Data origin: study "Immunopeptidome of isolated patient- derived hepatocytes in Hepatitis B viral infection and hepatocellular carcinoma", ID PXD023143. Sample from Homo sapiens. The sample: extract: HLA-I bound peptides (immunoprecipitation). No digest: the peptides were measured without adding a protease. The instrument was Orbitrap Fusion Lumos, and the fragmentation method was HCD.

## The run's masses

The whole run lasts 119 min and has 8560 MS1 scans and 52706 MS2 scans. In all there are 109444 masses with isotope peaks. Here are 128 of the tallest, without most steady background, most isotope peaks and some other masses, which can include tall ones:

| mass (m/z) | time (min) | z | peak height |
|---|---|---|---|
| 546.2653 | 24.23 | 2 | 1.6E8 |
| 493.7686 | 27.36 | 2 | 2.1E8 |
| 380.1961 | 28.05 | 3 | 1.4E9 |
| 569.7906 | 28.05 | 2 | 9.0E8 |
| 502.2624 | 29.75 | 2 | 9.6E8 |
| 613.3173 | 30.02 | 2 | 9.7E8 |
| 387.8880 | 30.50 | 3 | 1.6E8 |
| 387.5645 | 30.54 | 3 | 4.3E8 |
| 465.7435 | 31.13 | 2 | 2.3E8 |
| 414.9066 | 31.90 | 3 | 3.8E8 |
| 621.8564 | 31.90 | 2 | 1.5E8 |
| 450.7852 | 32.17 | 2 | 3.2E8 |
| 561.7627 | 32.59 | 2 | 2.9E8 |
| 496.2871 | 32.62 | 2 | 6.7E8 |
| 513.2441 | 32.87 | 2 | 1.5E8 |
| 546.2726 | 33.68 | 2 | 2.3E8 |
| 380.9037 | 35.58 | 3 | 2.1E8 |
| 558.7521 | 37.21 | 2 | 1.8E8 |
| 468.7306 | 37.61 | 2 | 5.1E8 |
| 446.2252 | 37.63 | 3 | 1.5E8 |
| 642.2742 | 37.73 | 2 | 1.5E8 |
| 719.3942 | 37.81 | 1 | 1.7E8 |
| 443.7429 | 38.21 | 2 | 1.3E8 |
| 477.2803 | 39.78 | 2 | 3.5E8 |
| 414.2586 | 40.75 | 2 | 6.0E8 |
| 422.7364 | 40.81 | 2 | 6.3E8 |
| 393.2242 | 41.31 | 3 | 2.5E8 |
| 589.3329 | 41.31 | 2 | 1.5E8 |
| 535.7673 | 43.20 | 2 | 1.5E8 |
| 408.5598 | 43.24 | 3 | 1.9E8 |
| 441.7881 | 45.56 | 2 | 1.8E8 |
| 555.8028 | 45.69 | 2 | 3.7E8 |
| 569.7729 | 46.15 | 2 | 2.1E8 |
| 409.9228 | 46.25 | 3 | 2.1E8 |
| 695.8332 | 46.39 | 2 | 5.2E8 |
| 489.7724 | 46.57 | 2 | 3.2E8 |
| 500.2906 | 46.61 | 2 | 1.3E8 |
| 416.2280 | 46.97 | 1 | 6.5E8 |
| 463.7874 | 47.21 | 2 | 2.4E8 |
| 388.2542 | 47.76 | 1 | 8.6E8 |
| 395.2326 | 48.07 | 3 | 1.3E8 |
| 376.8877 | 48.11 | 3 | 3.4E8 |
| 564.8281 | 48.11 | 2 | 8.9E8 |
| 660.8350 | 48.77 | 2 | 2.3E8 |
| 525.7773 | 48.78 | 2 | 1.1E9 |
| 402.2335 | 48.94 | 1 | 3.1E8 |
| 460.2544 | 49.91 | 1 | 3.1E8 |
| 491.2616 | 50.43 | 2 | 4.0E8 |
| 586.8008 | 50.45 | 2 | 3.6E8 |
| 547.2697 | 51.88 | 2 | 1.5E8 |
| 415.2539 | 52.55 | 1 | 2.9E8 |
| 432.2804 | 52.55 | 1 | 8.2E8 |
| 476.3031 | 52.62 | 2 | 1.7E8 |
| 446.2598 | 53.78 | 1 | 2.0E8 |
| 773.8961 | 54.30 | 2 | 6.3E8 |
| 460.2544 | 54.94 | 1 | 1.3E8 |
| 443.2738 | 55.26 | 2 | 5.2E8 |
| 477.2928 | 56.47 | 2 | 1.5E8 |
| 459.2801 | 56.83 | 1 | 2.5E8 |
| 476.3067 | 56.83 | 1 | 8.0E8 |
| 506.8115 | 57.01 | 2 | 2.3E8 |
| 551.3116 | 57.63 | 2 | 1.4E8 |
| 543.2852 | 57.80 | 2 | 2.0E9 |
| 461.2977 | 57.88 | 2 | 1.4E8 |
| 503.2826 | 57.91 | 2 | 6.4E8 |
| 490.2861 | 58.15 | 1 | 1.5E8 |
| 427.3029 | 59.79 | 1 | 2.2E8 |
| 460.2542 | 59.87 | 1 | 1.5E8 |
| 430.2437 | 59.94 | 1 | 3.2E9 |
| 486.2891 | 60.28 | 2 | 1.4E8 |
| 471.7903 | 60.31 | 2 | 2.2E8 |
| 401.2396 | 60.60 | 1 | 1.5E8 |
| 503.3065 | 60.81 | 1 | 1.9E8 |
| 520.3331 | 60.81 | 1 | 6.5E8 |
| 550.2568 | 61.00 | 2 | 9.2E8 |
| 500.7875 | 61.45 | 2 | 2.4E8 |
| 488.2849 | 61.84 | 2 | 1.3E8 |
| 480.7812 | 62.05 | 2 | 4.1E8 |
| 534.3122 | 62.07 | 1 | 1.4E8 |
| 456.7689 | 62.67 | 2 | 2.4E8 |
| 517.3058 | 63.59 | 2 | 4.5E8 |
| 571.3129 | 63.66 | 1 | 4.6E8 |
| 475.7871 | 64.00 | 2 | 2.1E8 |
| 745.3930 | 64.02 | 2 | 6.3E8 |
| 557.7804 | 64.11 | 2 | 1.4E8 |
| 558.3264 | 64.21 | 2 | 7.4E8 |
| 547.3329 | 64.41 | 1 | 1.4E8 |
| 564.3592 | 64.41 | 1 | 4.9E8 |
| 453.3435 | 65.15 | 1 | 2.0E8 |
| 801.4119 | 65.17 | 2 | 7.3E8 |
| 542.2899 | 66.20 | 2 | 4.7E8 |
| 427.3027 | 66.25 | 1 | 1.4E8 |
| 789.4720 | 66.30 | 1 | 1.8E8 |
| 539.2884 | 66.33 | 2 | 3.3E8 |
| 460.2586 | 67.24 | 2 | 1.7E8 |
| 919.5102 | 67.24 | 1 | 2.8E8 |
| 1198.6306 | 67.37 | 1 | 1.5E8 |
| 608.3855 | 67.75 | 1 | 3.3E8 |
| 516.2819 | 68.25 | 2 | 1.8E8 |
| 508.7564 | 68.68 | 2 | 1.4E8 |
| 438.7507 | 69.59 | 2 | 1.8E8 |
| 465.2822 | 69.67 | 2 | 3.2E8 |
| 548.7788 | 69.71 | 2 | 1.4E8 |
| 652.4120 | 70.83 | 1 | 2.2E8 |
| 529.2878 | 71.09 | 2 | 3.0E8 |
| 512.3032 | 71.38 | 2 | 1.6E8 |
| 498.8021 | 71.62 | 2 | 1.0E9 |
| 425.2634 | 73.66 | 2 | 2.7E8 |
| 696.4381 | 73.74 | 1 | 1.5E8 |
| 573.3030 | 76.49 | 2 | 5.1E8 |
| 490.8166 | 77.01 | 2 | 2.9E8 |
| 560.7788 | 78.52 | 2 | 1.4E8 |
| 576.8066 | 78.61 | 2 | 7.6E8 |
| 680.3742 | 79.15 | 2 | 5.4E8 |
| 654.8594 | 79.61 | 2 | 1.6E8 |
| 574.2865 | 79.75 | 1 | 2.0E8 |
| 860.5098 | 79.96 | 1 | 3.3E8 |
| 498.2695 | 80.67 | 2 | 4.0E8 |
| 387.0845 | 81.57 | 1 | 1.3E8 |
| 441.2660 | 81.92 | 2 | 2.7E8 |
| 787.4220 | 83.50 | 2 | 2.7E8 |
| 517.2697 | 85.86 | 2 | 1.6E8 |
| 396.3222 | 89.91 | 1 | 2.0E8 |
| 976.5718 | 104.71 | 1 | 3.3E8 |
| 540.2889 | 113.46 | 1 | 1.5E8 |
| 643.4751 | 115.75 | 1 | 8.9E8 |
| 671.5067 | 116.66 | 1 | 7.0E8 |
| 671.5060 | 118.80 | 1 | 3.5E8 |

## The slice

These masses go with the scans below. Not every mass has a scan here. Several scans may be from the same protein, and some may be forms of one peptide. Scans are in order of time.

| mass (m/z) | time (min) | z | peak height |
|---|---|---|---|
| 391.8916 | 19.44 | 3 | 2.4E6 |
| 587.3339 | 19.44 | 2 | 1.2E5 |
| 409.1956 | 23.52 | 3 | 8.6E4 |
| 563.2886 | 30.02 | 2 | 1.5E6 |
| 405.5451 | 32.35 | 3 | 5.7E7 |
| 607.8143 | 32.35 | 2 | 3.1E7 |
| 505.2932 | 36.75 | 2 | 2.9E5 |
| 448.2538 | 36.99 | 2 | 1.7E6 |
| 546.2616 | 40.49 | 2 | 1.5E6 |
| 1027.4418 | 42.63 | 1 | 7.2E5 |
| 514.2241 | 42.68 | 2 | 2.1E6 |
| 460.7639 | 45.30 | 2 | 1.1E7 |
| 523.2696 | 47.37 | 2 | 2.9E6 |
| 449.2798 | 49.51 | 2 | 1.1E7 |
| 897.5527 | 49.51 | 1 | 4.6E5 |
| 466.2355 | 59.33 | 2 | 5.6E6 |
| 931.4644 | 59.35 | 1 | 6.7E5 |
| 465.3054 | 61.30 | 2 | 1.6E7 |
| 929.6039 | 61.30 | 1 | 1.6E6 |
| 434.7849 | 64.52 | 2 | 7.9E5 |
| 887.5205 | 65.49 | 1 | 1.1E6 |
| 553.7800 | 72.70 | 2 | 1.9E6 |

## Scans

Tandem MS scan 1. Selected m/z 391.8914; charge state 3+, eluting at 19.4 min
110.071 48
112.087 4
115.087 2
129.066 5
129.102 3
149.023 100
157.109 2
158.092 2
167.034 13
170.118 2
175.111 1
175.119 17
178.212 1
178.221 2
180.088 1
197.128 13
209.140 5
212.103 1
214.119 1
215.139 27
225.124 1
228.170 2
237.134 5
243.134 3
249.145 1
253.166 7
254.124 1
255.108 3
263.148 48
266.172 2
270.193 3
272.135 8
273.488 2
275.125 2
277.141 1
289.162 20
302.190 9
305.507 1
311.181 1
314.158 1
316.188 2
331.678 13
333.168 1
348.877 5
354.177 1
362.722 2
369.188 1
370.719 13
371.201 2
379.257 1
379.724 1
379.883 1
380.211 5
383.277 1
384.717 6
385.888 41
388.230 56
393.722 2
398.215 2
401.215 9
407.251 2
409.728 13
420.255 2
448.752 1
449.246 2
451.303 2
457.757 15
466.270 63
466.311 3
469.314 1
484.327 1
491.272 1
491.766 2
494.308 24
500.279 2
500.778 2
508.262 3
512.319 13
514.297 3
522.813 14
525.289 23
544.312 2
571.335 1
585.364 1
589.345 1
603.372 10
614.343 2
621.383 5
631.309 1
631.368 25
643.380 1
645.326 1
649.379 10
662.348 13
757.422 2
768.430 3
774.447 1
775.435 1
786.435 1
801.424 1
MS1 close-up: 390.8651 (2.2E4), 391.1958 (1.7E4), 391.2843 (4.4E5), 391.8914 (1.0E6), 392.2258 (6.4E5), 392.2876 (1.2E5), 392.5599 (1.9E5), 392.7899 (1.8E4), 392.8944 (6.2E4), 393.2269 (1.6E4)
First choice: EILRHHVNR
Confidence in the match: high
Alternatives: n/a
From: Uncharacterized protein CXorf38 (CXorf38, Q8TB03)
Peak identities:
- 175.12: y1
- 289.16: y2
- 388.23: y3
- 525.29: y4
- 263.15: y4(2+)
- 662.35: y5
- 331.68: y5(2+)
- 409.73: y6(2+)
- 273.49: y6(3+)
- 466.27: y7(2+)
- 311.18: y7(3+)
- 522.81: y8(2+)
- 348.88: y8(3+)
- 243.13: b2
- 512.32: b4
- 649.38: b5
- 786.44: b6
- 393.72: b6(2+)
- 500.28: b8(2+)
- 157.11: y1-18
- 158.09: y1-17
- 272.14: y2-17
- 371.20: y3-17
- 508.26: y4-17
- 645.33: y5-17
- 801.42: y6-17
- 401.22: y6-17(2+)
- 457.76: y7-17(2+)
- 514.30: y8-17(2+)
- 225.12: b2-18
- 494.31: b4-18
- 631.37: b5-18
- 316.19: b5-18(2+)
- 768.43: b6-18
- 384.72: b6-18(2+)
- 491.27: b8-18(2+)
- 491.77: b8-17(2+)
- 215.14: a2
- 484.33: a4
- 621.38: a5
- 385.89: precursor-18(3+)
- 209.14: HV-28 internal
- 214.12: VN internal
- 237.13: HV internal
- 270.19: LR internal
- 275.13: HH internal
- 383.28: ILR internal
- 407.25: LRH internal
- 544.31: LRHH internal
- 110.07: H immonium
- 112.09: R-17 immonium

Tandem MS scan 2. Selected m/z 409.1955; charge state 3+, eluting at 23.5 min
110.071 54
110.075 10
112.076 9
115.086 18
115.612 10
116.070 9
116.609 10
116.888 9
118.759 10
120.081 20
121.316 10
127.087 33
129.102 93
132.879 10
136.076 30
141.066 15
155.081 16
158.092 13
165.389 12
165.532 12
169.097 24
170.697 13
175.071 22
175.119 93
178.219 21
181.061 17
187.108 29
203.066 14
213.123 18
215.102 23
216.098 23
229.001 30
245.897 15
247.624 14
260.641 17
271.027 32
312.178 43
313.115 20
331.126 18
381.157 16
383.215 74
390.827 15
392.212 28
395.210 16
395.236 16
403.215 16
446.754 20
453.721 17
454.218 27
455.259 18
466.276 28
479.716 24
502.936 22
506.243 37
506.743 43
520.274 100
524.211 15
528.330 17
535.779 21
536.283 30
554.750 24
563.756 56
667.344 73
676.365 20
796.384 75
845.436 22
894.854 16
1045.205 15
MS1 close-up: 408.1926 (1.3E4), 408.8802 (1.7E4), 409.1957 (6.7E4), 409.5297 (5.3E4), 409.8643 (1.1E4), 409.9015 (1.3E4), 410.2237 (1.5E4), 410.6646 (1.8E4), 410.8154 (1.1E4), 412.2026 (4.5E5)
First choice: VDSQEFHAHR
Confidence in the match: high
Alternatives: n/a
From: Zinc finger and BTB domain-containing protein 16 (ZBTB16, Q05516)
Peak identities:
- 175.12: y1
- 312.18: y2
- 383.22: y3
- 520.27: y4
- 260.64: y4(2+)
- 667.34: y5
- 796.38: y6
- 506.24: y8(2+)
- 563.76: y9(2+)
- 215.10: b2
- 158.09: y1-17
- 453.72: y7-18(2+)
- 554.75: y9-18(2+)
- 187.11: a2
- 175.07: DS-28 internal
- 203.07: DS internal
- 216.10: SQ internal
- 313.12: DSQ-18 internal
- 331.13: DSQ internal
- 110.07: H immonium
- 120.08: F immonium
- 506.74: y8(2+) 13C

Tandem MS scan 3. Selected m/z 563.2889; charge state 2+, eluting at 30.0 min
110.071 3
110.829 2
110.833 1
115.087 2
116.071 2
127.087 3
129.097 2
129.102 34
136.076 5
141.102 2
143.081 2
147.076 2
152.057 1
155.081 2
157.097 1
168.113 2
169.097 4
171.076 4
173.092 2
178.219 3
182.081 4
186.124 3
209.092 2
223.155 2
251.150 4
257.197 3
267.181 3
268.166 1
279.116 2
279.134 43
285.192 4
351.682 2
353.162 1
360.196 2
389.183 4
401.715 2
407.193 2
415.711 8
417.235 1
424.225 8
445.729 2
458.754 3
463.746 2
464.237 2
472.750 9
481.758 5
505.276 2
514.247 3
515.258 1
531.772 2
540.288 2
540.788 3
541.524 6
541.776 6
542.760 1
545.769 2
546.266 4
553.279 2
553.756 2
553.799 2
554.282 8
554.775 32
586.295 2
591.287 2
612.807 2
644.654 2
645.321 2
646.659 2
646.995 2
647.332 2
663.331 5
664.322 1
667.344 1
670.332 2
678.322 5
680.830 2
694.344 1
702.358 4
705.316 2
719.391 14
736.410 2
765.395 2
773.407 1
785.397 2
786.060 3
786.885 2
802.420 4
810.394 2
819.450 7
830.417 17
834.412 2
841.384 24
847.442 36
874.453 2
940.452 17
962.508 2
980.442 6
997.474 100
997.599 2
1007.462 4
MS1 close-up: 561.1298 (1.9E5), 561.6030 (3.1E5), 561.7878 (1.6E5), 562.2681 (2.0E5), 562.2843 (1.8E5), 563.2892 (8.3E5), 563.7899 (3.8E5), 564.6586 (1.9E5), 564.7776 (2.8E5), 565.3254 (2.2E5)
First choice: KGVYRDQPY
Confidence in the match: high
Alternatives: n/a
From: KH domain-containing, RNA-binding, signal transduction-associated protein 3 (KHDRBS3, O75525)
Peak identities:
- 182.08: y1
- 279.13: y2
- 407.19: y3
- 678.32: y5
- 841.38: y6
- 940.45: y7
- 997.47: y8
- 186.12: b2
- 285.19: b3
- 719.39: b6
- 360.20: b6(2+)
- 847.44: b7
- 424.23: b7(2+)
- 472.75: b8(2+)
- 389.18: y3-18
- 980.44: y8-17
- 168.11: b2-18
- 169.10: b2-17
- 267.18: b3-18
- 268.17: b3-17
- 702.36: b6-17
- 351.68: b6-17(2+)
- 830.42: b7-17
- 415.71: b7-17(2+)
- 463.75: b8-18(2+)
- 464.24: b8-17(2+)
- 257.20: a3
- 819.45: a7
- 554.28: precursor-18(2+)
- 554.78: precursor-17(2+)
- 129.10: GV-28 internal
- 157.10: GV internal
- 136.08: Y immonium

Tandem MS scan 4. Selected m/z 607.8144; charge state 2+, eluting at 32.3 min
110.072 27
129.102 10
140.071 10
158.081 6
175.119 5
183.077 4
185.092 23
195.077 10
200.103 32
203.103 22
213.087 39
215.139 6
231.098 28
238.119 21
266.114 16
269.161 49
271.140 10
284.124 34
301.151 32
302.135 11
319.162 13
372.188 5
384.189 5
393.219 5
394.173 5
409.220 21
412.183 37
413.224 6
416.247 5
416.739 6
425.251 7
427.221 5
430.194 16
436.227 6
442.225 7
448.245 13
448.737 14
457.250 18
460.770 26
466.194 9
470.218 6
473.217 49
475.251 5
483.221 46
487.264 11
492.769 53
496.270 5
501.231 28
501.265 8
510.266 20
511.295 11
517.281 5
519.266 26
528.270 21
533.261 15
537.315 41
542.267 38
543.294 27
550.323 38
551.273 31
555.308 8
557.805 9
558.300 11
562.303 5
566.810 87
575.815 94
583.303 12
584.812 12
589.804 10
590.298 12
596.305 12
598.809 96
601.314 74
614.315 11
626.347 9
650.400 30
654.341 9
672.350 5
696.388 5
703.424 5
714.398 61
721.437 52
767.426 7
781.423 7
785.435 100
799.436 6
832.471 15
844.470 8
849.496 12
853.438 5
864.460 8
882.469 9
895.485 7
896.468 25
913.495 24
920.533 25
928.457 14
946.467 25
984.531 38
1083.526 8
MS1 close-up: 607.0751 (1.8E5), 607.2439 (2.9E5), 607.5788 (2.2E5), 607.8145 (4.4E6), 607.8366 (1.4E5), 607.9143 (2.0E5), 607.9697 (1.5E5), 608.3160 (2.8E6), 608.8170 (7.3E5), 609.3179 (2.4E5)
First choice: ETAQAIKGM[Oxidation]HI
Confidence in the match: high
Alternatives: n/a
From: Large ribosomal subunit protein uL22 (RPL17, P18621)
Peak identities:
- 269.16: y2
- 473.22: y4
- 601.31: y5
- 714.40: y6
- 785.44: y7
- 393.22: y7(2+)
- 913.50: y8
- 457.25: y8(2+)
- 984.53: y9
- 492.77: y9(2+)
- 543.29: y10(2+)
- 231.10: b2
- 302.14: b3
- 430.19: b4
- 501.23: b5
- 614.32: b6
- 799.44: b8
- 946.47: b9
- 1083.53: b10
- 542.27: b10(2+)
- 409.22: y4-64
- 537.32: y5-64
- 650.40: y6-64
- 721.44: y7-64
- 849.50: y8-64
- 896.47: y8-17
- 425.25: y8-64(2+)
- 448.74: y8-17(2+)
- 920.53: y9-64
- 460.77: y9-64(2+)
- 511.30: y10-64(2+)
- 213.09: b2-18
- 284.12: b3-18
- 412.18: b4-18
- 483.22: b5-18
- 596.31: b6-18
- 781.42: b8-18
- 882.47: b9-64
- 928.46: b9-18
- 533.26: b10-18(2+)
- 203.10: a2
- 575.82: precursor-64(2+)
- 598.81: precursor-18(2+)
- 200.10: AQ internal
- 271.14: AQA internal
- 301.15: TAQ internal
- 372.19: TAQA internal
- 470.22: KGM[Oxidation]H internal
- 110.07: H immonium

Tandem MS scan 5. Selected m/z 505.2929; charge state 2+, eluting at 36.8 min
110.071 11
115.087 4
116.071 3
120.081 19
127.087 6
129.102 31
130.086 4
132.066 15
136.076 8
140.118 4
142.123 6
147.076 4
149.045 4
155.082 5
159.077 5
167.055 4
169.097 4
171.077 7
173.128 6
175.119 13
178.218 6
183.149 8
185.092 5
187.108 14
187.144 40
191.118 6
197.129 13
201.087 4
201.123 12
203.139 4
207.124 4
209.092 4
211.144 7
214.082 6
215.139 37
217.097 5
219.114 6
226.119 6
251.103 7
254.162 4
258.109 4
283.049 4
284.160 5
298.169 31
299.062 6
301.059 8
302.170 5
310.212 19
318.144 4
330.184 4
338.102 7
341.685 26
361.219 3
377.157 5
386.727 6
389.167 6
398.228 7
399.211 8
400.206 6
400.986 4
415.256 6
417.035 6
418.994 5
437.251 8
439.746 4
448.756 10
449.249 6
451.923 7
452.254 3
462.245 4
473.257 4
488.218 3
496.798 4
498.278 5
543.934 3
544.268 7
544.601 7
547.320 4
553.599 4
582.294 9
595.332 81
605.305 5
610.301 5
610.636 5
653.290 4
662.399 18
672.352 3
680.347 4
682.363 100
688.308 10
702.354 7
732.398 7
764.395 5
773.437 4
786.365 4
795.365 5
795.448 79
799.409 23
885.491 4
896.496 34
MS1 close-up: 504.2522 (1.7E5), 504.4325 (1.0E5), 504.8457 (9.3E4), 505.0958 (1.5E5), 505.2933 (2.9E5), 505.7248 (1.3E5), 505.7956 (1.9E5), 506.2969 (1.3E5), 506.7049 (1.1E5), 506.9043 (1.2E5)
First choice: ITISPVSHR
Confidence in the match: high
Alternatives: n/a
From: Cytochrome P450 2J2 (CYP2J2, P51589)
Peak identities:
- 175.12: y1
- 399.21: y3
- 498.28: y4
- 595.33: y5
- 298.17: y5(2+)
- 682.36: y6
- 341.69: y6(2+)
- 795.45: y7
- 398.23: y7(2+)
- 896.50: y8
- 448.76: y8(2+)
- 215.14: b2
- 415.26: b4
- 439.75: y8-18(2+)
- 197.13: b2-18
- 310.21: b3-18
- 187.14: a2
- 169.10: VS-18 internal
- 173.13: IS-28 internal
- 185.09: SP internal
- 187.11: VS internal
- 201.12: IS internal
- 284.16: SPV internal
- 302.17: TIS internal
- 110.07: H immonium

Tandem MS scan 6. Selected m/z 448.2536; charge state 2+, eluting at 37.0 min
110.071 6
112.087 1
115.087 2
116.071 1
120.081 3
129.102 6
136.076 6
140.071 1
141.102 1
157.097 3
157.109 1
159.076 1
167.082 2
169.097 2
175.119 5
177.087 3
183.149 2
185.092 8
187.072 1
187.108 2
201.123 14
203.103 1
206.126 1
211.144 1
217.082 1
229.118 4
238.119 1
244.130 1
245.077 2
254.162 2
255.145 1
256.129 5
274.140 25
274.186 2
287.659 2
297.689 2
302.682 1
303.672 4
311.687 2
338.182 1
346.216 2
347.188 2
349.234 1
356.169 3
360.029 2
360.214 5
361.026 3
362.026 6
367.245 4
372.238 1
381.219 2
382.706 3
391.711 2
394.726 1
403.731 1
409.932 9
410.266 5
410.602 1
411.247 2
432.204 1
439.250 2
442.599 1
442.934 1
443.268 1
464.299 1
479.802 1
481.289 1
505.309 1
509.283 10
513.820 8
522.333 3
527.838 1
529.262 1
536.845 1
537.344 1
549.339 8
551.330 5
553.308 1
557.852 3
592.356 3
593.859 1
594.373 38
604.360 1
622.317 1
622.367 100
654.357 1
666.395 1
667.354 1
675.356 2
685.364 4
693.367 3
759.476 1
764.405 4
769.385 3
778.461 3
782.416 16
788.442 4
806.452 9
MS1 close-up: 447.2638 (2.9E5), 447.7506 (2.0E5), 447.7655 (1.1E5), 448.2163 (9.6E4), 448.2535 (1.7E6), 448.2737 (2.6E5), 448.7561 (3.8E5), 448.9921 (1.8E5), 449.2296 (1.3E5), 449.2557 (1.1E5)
First choice: LPRPSAPSA
Confidence in the match: high
Alternatives: n/a
From: SLAIN motif-containing protein 2 (SLAIN2, Q9P270)
Peak identities:
- 177.09: y2
- 274.14: y3
- 529.26: y6
- 685.36: y7
- 782.42: y8
- 391.71: y8(2+)
- 211.14: b2
- 367.25: b3
- 464.30: b4
- 551.33: b5
- 622.37: b6
- 311.69: b6(2+)
- 360.21: b7(2+)
- 806.45: b8
- 403.73: b8(2+)
- 159.08: y2-18
- 256.13: y3-18
- 667.35: y7-18
- 764.41: y8-18
- 382.71: y8-18(2+)
- 349.23: b3-18
- 604.36: b6-18
- 302.68: b6-18(2+)
- 788.44: b8-18
- 394.73: b8-18(2+)
- 183.15: a2
- 594.37: a6
- 778.46: a8
- 439.25: precursor-18(2+)
- 141.10: AP-28 internal
- 157.10: PS-28 internal
- 167.08: PS-18 internal
- 169.10: AP internal
- 185.09: PS internal
- 254.16: PR internal
- 509.28: PRPSA internal
- 112.09: R-17 immonium
Further peaks fit a co-eluting peptide: DLRPATDYHVR [z=3] - y1 175.12, b2 229.12, y2 274.19, y3 411.25, b5 553.31, b6 654.36, b7 769.39

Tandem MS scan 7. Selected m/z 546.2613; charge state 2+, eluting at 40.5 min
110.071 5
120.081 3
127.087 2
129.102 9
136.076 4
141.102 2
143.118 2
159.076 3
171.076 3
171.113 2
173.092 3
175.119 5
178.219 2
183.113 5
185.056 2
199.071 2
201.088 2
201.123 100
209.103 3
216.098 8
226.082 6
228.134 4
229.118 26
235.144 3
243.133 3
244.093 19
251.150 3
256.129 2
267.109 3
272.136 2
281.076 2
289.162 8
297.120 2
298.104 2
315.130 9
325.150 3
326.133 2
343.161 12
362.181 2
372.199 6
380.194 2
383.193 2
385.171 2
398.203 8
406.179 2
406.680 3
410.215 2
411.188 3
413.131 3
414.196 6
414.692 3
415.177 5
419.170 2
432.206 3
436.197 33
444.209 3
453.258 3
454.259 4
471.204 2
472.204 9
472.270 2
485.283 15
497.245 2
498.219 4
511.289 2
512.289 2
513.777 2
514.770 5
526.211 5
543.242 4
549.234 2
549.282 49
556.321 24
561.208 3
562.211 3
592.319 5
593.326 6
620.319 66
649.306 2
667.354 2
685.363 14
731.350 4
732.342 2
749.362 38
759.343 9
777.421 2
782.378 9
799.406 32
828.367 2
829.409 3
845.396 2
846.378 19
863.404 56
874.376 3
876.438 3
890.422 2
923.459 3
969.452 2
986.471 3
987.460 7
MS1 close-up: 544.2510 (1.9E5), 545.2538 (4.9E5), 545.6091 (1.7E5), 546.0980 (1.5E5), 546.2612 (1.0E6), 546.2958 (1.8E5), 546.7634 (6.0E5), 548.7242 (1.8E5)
First choice: DLNEAIM[Oxidation]NR
Confidence in the match: high
Alternatives: n/a
From: Signal-induced proliferation-associated 1-like protein 1 (SIPA1L1, O43166)
Peak identities:
- 175.12: y1
- 289.16: y2
- 436.20: y3
- 549.28: y4
- 620.32: y5
- 749.36: y6
- 863.40: y7
- 432.21: y7(2+)
- 229.12: b2
- 343.16: b3
- 472.20: b4
- 543.24: b5
- 272.14: y2-17
- 372.20: y3-64
- 419.17: y3-17
- 485.28: y4-64
- 556.32: y5-64
- 685.36: y6-64
- 731.35: y6-18
- 732.34: y6-17
- 799.41: y7-64
- 845.40: y7-18
- 846.38: y7-17
- 325.15: b3-18
- 326.13: b3-17
- 526.21: b5-17
- 201.12: a2
- 444.21: a4
- 173.09: EA-28 internal
- 201.09: EA internal
- 216.10: NE-28 internal
- 226.08: NE-18 internal
- 228.13: LN internal
- 244.09: NE internal
- 297.12: NEA-18 internal
- 315.13: NEA internal

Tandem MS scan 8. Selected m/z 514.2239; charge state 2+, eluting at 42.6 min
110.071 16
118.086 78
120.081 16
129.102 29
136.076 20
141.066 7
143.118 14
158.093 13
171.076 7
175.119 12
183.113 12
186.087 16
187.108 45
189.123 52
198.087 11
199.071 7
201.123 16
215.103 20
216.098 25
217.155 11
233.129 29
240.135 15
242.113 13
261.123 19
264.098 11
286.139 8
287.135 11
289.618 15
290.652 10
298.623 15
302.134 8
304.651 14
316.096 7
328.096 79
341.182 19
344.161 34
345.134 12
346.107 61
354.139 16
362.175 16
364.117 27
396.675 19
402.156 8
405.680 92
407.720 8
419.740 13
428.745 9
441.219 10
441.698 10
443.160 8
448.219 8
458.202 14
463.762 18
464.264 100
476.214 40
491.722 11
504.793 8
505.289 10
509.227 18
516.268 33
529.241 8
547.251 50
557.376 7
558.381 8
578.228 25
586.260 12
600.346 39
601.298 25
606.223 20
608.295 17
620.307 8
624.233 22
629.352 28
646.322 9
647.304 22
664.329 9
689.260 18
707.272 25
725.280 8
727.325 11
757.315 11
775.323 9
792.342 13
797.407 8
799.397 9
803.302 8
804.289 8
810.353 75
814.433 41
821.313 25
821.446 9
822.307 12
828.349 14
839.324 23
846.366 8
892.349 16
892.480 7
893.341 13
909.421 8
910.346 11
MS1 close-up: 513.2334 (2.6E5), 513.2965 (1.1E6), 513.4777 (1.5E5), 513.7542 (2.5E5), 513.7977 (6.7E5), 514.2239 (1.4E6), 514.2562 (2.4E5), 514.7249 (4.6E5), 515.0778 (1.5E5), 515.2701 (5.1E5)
First choice: ESM[Oxidation]PYTNAV
Confidence in the match: high
Alternatives: n/a
From: Cytochrome P450 2J2 (CYP2J2, P51589)
Peak identities:
- 118.09: y1
- 189.12: y2
- 664.33: y6
- 364.12: b3
- 624.23: b5
- 725.28: b6
- 839.32: b7
- 286.14: y3-17
- 646.32: y6-18
- 647.30: y6-17
- 199.07: b2-18
- 346.11: b3-18
- 443.16: b4-18
- 606.22: b5-18
- 707.27: b6-18
- 775.32: b7-64
- 821.31: b7-18
- 846.37: b8-64
- 892.35: b8-18
- 893.34: b8-17
- 287.14: TNA internal
- 476.21: PYTN internal
- 547.25: PYTNA internal
- 136.08: Y immonium

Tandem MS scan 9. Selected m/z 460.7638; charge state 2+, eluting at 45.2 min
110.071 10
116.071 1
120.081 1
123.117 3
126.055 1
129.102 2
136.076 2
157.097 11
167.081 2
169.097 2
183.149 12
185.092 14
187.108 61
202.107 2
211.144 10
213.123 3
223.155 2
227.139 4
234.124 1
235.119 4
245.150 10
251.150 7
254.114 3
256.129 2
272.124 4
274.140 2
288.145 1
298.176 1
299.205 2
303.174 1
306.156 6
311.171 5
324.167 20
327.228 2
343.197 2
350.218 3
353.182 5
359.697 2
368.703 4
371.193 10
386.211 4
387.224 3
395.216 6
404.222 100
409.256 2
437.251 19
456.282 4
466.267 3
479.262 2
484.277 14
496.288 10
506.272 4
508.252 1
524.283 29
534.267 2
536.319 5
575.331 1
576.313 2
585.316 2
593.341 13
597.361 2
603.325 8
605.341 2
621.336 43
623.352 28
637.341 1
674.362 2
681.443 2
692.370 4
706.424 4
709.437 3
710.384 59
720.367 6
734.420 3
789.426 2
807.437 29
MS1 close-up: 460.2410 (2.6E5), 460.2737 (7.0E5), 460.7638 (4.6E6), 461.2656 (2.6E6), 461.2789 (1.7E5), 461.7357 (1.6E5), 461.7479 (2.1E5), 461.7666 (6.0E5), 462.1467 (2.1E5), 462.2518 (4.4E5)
First choice: IPSSVIHPA
Confidence in the match: high
Alternatives: n/a
From: Translation initiation factor eIF2B subunit delta (EIF2B4, Q9UI10)
Peak identities:
- 187.11: y2
- 324.17: y3
- 437.25: y4
- 536.32: y5
- 623.35: y6
- 710.38: y7
- 807.44: y8
- 404.22: y8(2+)
- 211.14: b2
- 298.18: b3
- 484.28: b5
- 597.36: b6
- 734.42: b7
- 169.10: y2-18
- 306.16: y3-18
- 605.34: y6-18
- 303.17: y6-18(2+)
- 692.37: y7-18
- 789.43: y8-18
- 395.22: y8-18(2+)
- 466.27: b5-18
- 183.15: a2
- 456.28: a5
- 706.42: a7
- 157.10: PS-28 internal
- 167.08: PS-18 internal
- 185.09: PS internal
- 223.16: IH-28 internal
- 235.12: HP internal
- 251.15: IH internal
- 254.11: PSS-18 internal
- 256.13: SSV-18 internal
- 272.12: PSS internal
- 274.14: SSV internal
- 350.22: VIH internal
- 371.19: PSSV internal
- 387.22: SSVI internal
- 621.34: PSSVIH internal
- 110.07: H immonium

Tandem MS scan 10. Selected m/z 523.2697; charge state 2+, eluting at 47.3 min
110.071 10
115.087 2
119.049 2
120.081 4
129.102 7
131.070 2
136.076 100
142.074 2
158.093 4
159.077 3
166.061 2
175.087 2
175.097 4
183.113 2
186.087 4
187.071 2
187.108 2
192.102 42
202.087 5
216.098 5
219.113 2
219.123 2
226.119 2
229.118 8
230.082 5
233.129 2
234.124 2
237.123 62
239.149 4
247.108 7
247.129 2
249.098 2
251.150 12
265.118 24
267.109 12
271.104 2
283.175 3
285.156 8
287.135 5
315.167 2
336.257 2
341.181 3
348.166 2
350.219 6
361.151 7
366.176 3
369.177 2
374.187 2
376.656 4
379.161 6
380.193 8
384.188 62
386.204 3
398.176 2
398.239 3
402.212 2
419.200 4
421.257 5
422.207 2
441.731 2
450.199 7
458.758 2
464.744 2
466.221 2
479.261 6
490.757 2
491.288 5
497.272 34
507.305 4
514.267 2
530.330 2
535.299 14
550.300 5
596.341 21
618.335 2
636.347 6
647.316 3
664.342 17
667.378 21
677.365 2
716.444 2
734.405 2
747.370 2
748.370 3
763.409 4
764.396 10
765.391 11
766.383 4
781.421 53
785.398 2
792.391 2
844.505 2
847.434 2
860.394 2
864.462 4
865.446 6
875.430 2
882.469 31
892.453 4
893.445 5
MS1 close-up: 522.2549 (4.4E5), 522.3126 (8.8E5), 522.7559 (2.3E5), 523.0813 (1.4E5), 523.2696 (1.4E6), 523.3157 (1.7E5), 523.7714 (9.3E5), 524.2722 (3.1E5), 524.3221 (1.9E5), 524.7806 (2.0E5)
First choice: YTNAVIHEV
Confidence in the match: high
Alternatives: n/a
From: Cytochrome P450 2J2 (CYP2J2, P51589)
Peak identities:
- 247.13: y2
- 384.19: y3
- 497.27: y4
- 596.34: y5
- 667.38: y6
- 781.42: y7
- 882.47: y8
- 265.12: b2
- 379.16: b3
- 450.20: b4
- 229.12: y2-18
- 366.18: y3-18
- 479.26: y4-18
- 763.41: y7-18
- 764.40: y7-17
- 864.46: y8-18
- 865.45: y8-17
- 247.11: b2-18
- 361.15: b3-18
- 237.12: a2
- 422.21: a4
- 514.27: precursor-18(2+)
- 158.09: NA-28 internal
- 186.09: NA internal
- 216.10: TN internal
- 249.10: HE-18 internal
- 251.15: IH internal
- 267.11: HE internal
- 285.16: NAV internal
- 287.14: TNA internal
- 350.22: VIH internal
- 380.19: IHE internal
- 386.20: TNAV internal
- 398.24: NAVI internal
- 421.26: AVIH internal
- 110.07: H immonium
- 136.08: Y immonium

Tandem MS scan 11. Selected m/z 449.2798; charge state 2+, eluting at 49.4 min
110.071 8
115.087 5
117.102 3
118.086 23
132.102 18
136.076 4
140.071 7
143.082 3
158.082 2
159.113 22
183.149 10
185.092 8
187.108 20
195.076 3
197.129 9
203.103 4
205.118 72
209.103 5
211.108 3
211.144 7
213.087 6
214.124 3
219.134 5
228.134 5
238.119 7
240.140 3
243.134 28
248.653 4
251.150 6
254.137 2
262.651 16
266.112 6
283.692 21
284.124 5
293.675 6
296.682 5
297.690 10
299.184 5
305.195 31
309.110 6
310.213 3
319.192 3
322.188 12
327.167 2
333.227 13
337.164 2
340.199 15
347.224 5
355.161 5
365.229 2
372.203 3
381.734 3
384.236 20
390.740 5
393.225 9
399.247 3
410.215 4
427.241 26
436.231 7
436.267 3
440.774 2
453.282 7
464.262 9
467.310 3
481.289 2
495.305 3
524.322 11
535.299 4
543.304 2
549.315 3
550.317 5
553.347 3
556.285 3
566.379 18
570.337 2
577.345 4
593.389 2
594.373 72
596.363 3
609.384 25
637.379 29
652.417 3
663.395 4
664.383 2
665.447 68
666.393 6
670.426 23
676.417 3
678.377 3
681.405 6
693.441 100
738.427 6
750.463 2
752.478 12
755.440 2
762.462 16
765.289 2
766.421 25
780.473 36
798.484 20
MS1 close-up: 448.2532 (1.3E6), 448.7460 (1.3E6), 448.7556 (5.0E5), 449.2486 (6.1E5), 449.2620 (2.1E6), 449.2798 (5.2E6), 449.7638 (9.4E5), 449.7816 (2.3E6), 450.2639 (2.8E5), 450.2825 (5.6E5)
First choice: VQRPLVSV
Confidence in the match: high
Alternatives: n/a
From: Lipid droplet-regulating VLDL assembly factor AUP1 (AUP1, Q9Y679)
Peak identities:
- 118.09: y1
- 205.12: y2
- 670.43: y6
- 798.48: y7
- 228.13: b2
- 384.24: b3
- 481.29: b4
- 594.37: b5
- 297.69: b5(2+)
- 693.44: b6
- 347.22: b6(2+)
- 780.47: b7
- 390.74: b7(2+)
- 187.11: y2-18
- 652.42: y6-18
- 211.11: b2-17
- 464.26: b4-17
- 577.35: b5-17
- 676.42: b6-17
- 762.46: b7-18
- 381.73: b7-18(2+)
- 566.38: a5
- 665.45: a6
- 752.48: a7
- 183.15: PL-28 internal
- 211.14: PL internal
- 310.21: PLV internal
- 495.31: QRPL internal
Further peaks fit a co-eluting peptide: ETAAALHAL [z=2] - y1 132.10, y3 340.20, y4 453.28, y5 524.32, y7 666.39

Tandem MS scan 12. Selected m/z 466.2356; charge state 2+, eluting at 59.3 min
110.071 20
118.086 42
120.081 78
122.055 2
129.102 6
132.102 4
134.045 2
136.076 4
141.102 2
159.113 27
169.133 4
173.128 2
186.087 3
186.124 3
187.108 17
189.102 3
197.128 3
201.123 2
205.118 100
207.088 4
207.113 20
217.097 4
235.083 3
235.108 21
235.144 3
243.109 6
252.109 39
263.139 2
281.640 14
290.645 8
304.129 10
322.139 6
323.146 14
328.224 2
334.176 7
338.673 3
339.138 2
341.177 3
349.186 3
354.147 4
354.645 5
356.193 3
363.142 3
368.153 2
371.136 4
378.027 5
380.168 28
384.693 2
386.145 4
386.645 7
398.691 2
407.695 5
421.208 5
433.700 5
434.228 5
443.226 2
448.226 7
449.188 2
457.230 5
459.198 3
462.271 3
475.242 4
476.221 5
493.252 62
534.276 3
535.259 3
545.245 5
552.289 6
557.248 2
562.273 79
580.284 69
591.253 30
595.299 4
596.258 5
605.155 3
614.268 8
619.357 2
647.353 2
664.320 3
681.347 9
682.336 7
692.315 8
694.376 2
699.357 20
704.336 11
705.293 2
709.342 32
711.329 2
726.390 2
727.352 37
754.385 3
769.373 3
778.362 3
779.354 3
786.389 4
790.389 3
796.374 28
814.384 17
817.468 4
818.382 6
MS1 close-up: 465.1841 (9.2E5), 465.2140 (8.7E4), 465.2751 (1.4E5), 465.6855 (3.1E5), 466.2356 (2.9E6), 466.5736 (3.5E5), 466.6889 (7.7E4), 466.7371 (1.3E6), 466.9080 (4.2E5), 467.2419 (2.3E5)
First choice: HNAGISFSV
Confidence in the match: high
Alternatives: n/a
From: DNA mismatch repair protein Mlh1 (MLH1, P40692)
Peak identities:
- 118.09: y1
- 205.12: y2
- 252.11: b2
- 323.15: b3
- 380.17: b4
- 493.25: b5
- 580.28: b6
- 290.65: b6(2+)
- 727.35: b7
- 814.38: b8
- 407.70: b8(2+)
- 187.11: y2-18
- 334.18: y3-18
- 421.21: y4-18
- 235.08: b2-17
- 363.14: b4-17
- 475.24: b5-18
- 476.22: b5-17
- 562.27: b6-18
- 281.64: b6-18(2+)
- 709.34: b7-18
- 796.37: b8-18
- 398.69: b8-18(2+)
- 552.29: a6
- 699.36: a7
- 786.39: a8
- 457.23: precursor-18(2+)
- 173.13: IS-28 internal
- 186.09: NA internal
- 201.12: IS internal
- 207.11: SF-28 internal
- 217.10: SF-18 internal
- 235.11: SF internal
- 243.11: NAG internal
- 304.13: SFS-18 internal
- 322.14: SFS internal
- 356.19: NAGI internal
- 110.07: H immonium
- 120.08: F immonium

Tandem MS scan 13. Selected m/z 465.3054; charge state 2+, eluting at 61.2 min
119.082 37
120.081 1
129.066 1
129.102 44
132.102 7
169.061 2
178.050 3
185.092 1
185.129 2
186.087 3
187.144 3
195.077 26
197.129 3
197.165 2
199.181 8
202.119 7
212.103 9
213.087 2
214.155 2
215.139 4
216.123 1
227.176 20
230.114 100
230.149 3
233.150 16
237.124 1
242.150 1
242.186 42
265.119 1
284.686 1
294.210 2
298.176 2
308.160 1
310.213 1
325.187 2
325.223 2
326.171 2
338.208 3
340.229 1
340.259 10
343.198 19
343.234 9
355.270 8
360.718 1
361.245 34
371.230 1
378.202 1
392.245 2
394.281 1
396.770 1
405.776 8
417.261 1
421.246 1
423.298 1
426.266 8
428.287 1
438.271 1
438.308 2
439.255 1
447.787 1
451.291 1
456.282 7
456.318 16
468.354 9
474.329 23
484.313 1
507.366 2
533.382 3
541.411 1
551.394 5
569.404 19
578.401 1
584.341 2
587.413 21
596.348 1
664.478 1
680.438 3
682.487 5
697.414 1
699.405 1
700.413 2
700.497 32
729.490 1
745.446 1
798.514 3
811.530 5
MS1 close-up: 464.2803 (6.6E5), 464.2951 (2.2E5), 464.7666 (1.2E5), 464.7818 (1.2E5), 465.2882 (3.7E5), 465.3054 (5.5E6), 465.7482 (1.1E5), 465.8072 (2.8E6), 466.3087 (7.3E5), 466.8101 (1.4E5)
First choice: TQIILKTI
Confidence in the match: high
Alternatives: n/a
From: Kynurenine formamidase (AFMID, Q63HM1)
Peak identities:
- 132.10: y1
- 233.15: y2
- 361.25: y3
- 474.33: y4
- 587.41: y5
- 294.21: y5(2+)
- 700.50: y6
- 230.11: b2
- 343.20: b3
- 456.28: b4
- 798.51: b7
- 215.14: y2-18
- 343.23: y3-18
- 456.32: y4-18
- 569.40: y5-18
- 682.49: y6-18
- 811.53: y7-17
- 405.78: y7-18(2+)
- 212.10: b2-18
- 213.09: b2-17
- 325.19: b3-18
- 326.17: b3-17
- 438.27: b4-18
- 439.26: b4-17
- 680.44: b6-17
- 340.23: b6-18(2+)
- 202.12: a2
- 428.29: a4
- 199.18: II-28 internal
- 214.16: QI-28 internal
- 227.18: II internal
- 230.15: KT internal
- 242.15: QI internal
- 242.19: LK internal
- 340.26: IIL internal
- 355.27: ILK internal
- 468.35: IILK internal

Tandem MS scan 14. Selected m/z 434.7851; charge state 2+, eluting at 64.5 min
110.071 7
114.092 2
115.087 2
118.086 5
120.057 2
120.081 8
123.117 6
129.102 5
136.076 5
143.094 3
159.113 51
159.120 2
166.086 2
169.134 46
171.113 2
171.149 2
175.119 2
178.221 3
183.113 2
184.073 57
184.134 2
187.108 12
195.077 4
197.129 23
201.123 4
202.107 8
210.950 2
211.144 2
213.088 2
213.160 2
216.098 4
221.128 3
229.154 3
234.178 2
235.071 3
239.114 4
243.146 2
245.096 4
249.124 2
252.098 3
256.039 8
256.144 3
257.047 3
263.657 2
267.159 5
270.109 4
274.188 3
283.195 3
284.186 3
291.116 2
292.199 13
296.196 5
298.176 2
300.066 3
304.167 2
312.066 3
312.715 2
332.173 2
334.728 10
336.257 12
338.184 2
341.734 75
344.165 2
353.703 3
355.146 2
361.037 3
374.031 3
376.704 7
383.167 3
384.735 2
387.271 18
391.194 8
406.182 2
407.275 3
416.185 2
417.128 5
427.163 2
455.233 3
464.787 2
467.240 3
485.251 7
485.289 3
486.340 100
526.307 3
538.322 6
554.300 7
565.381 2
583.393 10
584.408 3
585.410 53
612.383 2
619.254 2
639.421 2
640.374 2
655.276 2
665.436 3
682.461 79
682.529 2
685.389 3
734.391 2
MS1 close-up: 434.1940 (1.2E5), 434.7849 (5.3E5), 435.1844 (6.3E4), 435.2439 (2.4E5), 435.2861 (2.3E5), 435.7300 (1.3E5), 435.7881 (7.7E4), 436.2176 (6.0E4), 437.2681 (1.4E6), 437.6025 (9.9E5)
First choice: SVPVVLRV
Confidence in the match: high
Alternatives: n/a
From: Translation initiation factor eIF2B subunit delta (EIF2B4, Q9UI10)
Peak identities:
- 118.09: y1
- 274.19: y2
- 387.27: y3
- 486.34: y4
- 585.41: y5
- 682.46: y6
- 341.73: y6(2+)
- 187.11: b2
- 665.44: y6-17
- 159.11: a2
- 169.13: VP-28 internal
- 197.13: VP internal
- 213.16: VL internal
- 296.20: VPV internal
- 565.38: PVVLR internal

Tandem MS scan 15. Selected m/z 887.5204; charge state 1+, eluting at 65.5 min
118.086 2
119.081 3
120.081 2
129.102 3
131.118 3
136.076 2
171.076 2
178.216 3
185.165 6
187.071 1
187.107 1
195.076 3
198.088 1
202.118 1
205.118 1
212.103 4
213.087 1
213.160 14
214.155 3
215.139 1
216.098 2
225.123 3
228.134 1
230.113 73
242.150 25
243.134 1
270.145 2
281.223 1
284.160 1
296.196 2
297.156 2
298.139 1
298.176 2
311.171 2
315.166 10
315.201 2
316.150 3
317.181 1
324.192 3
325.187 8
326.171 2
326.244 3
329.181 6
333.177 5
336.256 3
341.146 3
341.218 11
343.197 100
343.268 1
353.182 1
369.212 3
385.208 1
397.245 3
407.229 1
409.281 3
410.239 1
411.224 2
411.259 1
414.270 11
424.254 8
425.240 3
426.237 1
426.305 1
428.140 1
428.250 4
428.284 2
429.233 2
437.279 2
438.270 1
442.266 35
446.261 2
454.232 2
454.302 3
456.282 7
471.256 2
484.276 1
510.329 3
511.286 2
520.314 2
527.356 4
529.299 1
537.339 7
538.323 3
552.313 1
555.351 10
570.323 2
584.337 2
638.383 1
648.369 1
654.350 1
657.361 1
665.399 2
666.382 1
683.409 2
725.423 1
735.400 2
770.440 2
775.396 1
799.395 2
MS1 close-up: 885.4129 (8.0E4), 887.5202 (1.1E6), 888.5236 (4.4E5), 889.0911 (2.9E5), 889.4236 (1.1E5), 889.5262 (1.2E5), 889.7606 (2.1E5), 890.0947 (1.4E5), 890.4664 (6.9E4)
First choice: TQLVLQSV
Confidence in the match: high
Alternatives: n/a
From: ETS-related transcription factor Elf-4 (ELF4, Q99607)
Peak identities:
- 118.09: y1
- 205.12: y2
- 333.18: y3
- 446.26: y4
- 230.11: b2
- 343.20: b3
- 442.27: b4
- 555.35: b5
- 683.41: b6
- 770.44: b7
- 187.11: y2-18
- 315.17: y3-18
- 428.25: y4-18
- 429.23: y4-17
- 424.25: b4-18
- 425.24: b4-17
- 537.34: b5-18
- 538.32: b5-17
- 665.40: b6-18
- 666.38: b6-17
- 202.12: a2
- 315.20: a3
- 414.27: a4
- 527.36: a5
- 185.17: LV-28 internal
- 198.09: QS-18 internal
- 213.16: LV internal
- 214.16: QL-28 internal
- 216.10: QS internal
- 242.15: QL internal
- 311.17: LQS-18 internal
- 326.24: LVL internal
- 329.18: LQS internal
- 341.22: QLV internal
- 454.30: QLVL internal

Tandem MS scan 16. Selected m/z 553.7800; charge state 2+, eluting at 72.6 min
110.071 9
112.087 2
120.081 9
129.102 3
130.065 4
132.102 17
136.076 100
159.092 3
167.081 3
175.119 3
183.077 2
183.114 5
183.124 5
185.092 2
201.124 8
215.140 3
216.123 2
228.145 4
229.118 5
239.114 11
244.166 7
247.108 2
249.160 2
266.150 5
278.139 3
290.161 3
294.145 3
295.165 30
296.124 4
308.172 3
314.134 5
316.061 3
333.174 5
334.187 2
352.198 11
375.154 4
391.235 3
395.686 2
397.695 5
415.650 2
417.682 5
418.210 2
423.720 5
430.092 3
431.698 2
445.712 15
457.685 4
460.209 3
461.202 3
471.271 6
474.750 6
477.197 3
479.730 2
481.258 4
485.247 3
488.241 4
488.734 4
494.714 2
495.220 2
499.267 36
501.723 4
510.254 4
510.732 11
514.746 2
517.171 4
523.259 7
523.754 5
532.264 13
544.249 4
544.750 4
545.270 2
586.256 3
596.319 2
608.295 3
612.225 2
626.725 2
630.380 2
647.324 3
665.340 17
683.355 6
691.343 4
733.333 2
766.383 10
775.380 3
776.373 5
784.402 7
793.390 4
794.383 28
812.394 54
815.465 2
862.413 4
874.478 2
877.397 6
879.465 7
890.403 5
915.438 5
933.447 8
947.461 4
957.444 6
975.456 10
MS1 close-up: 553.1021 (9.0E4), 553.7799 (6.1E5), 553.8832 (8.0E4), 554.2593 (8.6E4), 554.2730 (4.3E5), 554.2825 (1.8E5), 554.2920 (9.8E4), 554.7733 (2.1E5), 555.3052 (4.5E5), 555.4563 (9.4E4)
First choice: HTIFPSEYL
Confidence in the match: high
Alternatives: n/a
From: Nck-associated protein 1-like (NCKAP1L, P55160)
Peak identities:
- 132.10: y1
- 295.17: y2
- 608.30: y5
- 239.11: b2
- 352.20: b3
- 499.27: b4
- 596.32: b5
- 683.36: b6
- 812.39: b7
- 975.46: b8
- 334.19: b3-18
- 481.26: b4-18
- 665.34: b6-18
- 333.17: b6-18(2+)
- 794.38: b7-18
- 397.70: b7-18(2+)
- 957.44: b8-18
- 471.27: a4
- 784.40: a7
- 947.46: a8
- 545.27: precursor-17(2+)
- 167.08: PS-18 internal
- 185.09: PS internal
- 215.14: TI internal
- 296.12: PSE-18 internal
- 314.13: PSE internal
- 461.20: FPSE internal
- 477.20: PSEY internal
- 110.07: H immonium
- 120.08: F immonium
- 136.08: Y immonium

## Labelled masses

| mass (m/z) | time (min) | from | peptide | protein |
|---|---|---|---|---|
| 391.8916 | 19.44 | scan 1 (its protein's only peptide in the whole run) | EILRHHVNR | CXorf38 (rests on one peptide) |
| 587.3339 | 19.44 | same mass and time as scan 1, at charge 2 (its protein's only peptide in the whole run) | EILRHHVNR | CXorf38 (rests on one peptide) |
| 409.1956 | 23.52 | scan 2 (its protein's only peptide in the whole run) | VDSQEFHAHR | ZBTB16 (rests on one peptide) |
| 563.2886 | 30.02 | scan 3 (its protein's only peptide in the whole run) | KGVYRDQPY | KHDRBS3 (rests on one peptide) |
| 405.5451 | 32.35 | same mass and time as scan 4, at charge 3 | ETAQAIKGM[Oxidation]HI | RPL17 |
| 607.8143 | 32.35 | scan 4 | ETAQAIKGM[Oxidation]HI | RPL17 |
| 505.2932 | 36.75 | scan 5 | ITISPVSHR | CYP2J2 |
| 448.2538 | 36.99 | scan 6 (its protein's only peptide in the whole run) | LPRPSAPSA | SLAIN2 (rests on one peptide) |
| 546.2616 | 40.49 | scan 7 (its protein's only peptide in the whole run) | DLNEAIM[Oxidation]NR | SIPA1L1 (rests on one peptide) |
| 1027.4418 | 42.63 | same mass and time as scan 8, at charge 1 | ESM[Oxidation]PYTNAV | CYP2J2 |
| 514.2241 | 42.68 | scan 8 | ESM[Oxidation]PYTNAV | CYP2J2 |
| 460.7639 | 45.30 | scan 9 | IPSSVIHPA | EIF2B4 |
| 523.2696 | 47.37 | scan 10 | YTNAVIHEV | CYP2J2 |
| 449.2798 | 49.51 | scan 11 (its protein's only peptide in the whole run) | VQRPLVSV | AUP1 (rests on one peptide) |
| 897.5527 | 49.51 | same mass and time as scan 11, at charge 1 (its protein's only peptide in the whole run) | VQRPLVSV | AUP1 (rests on one peptide) |
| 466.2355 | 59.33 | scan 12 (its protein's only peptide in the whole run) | HNAGISFSV | MLH1 (rests on one peptide) |
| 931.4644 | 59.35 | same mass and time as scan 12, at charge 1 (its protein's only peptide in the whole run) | HNAGISFSV | MLH1 (rests on one peptide) |
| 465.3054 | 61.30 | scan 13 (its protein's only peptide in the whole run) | TQIILKTI | AFMID (rests on one peptide) |
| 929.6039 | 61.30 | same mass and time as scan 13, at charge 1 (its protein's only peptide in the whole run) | TQIILKTI | AFMID (rests on one peptide) |
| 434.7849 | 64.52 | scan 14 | SVPVVLRV | EIF2B4 |
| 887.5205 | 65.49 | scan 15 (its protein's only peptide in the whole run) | TQLVLQSV | ELF4 (rests on one peptide) |
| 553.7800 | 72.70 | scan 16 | HTIFPSEYL | NCKAP1L |

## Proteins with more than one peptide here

- Scans 5, 8 and 10: 3 peptides of Cytochrome P450 2J2 (CYP2J2, P51589). These scans cover residues 357-369 and 487-495 of its 502 residues.
- Scans 9 and 14: 2 peptides of Translation initiation factor eIF2B subunit delta (EIF2B4, Q9UI10). These scans cover residues 198-206 and 511-518 of its 523 residues.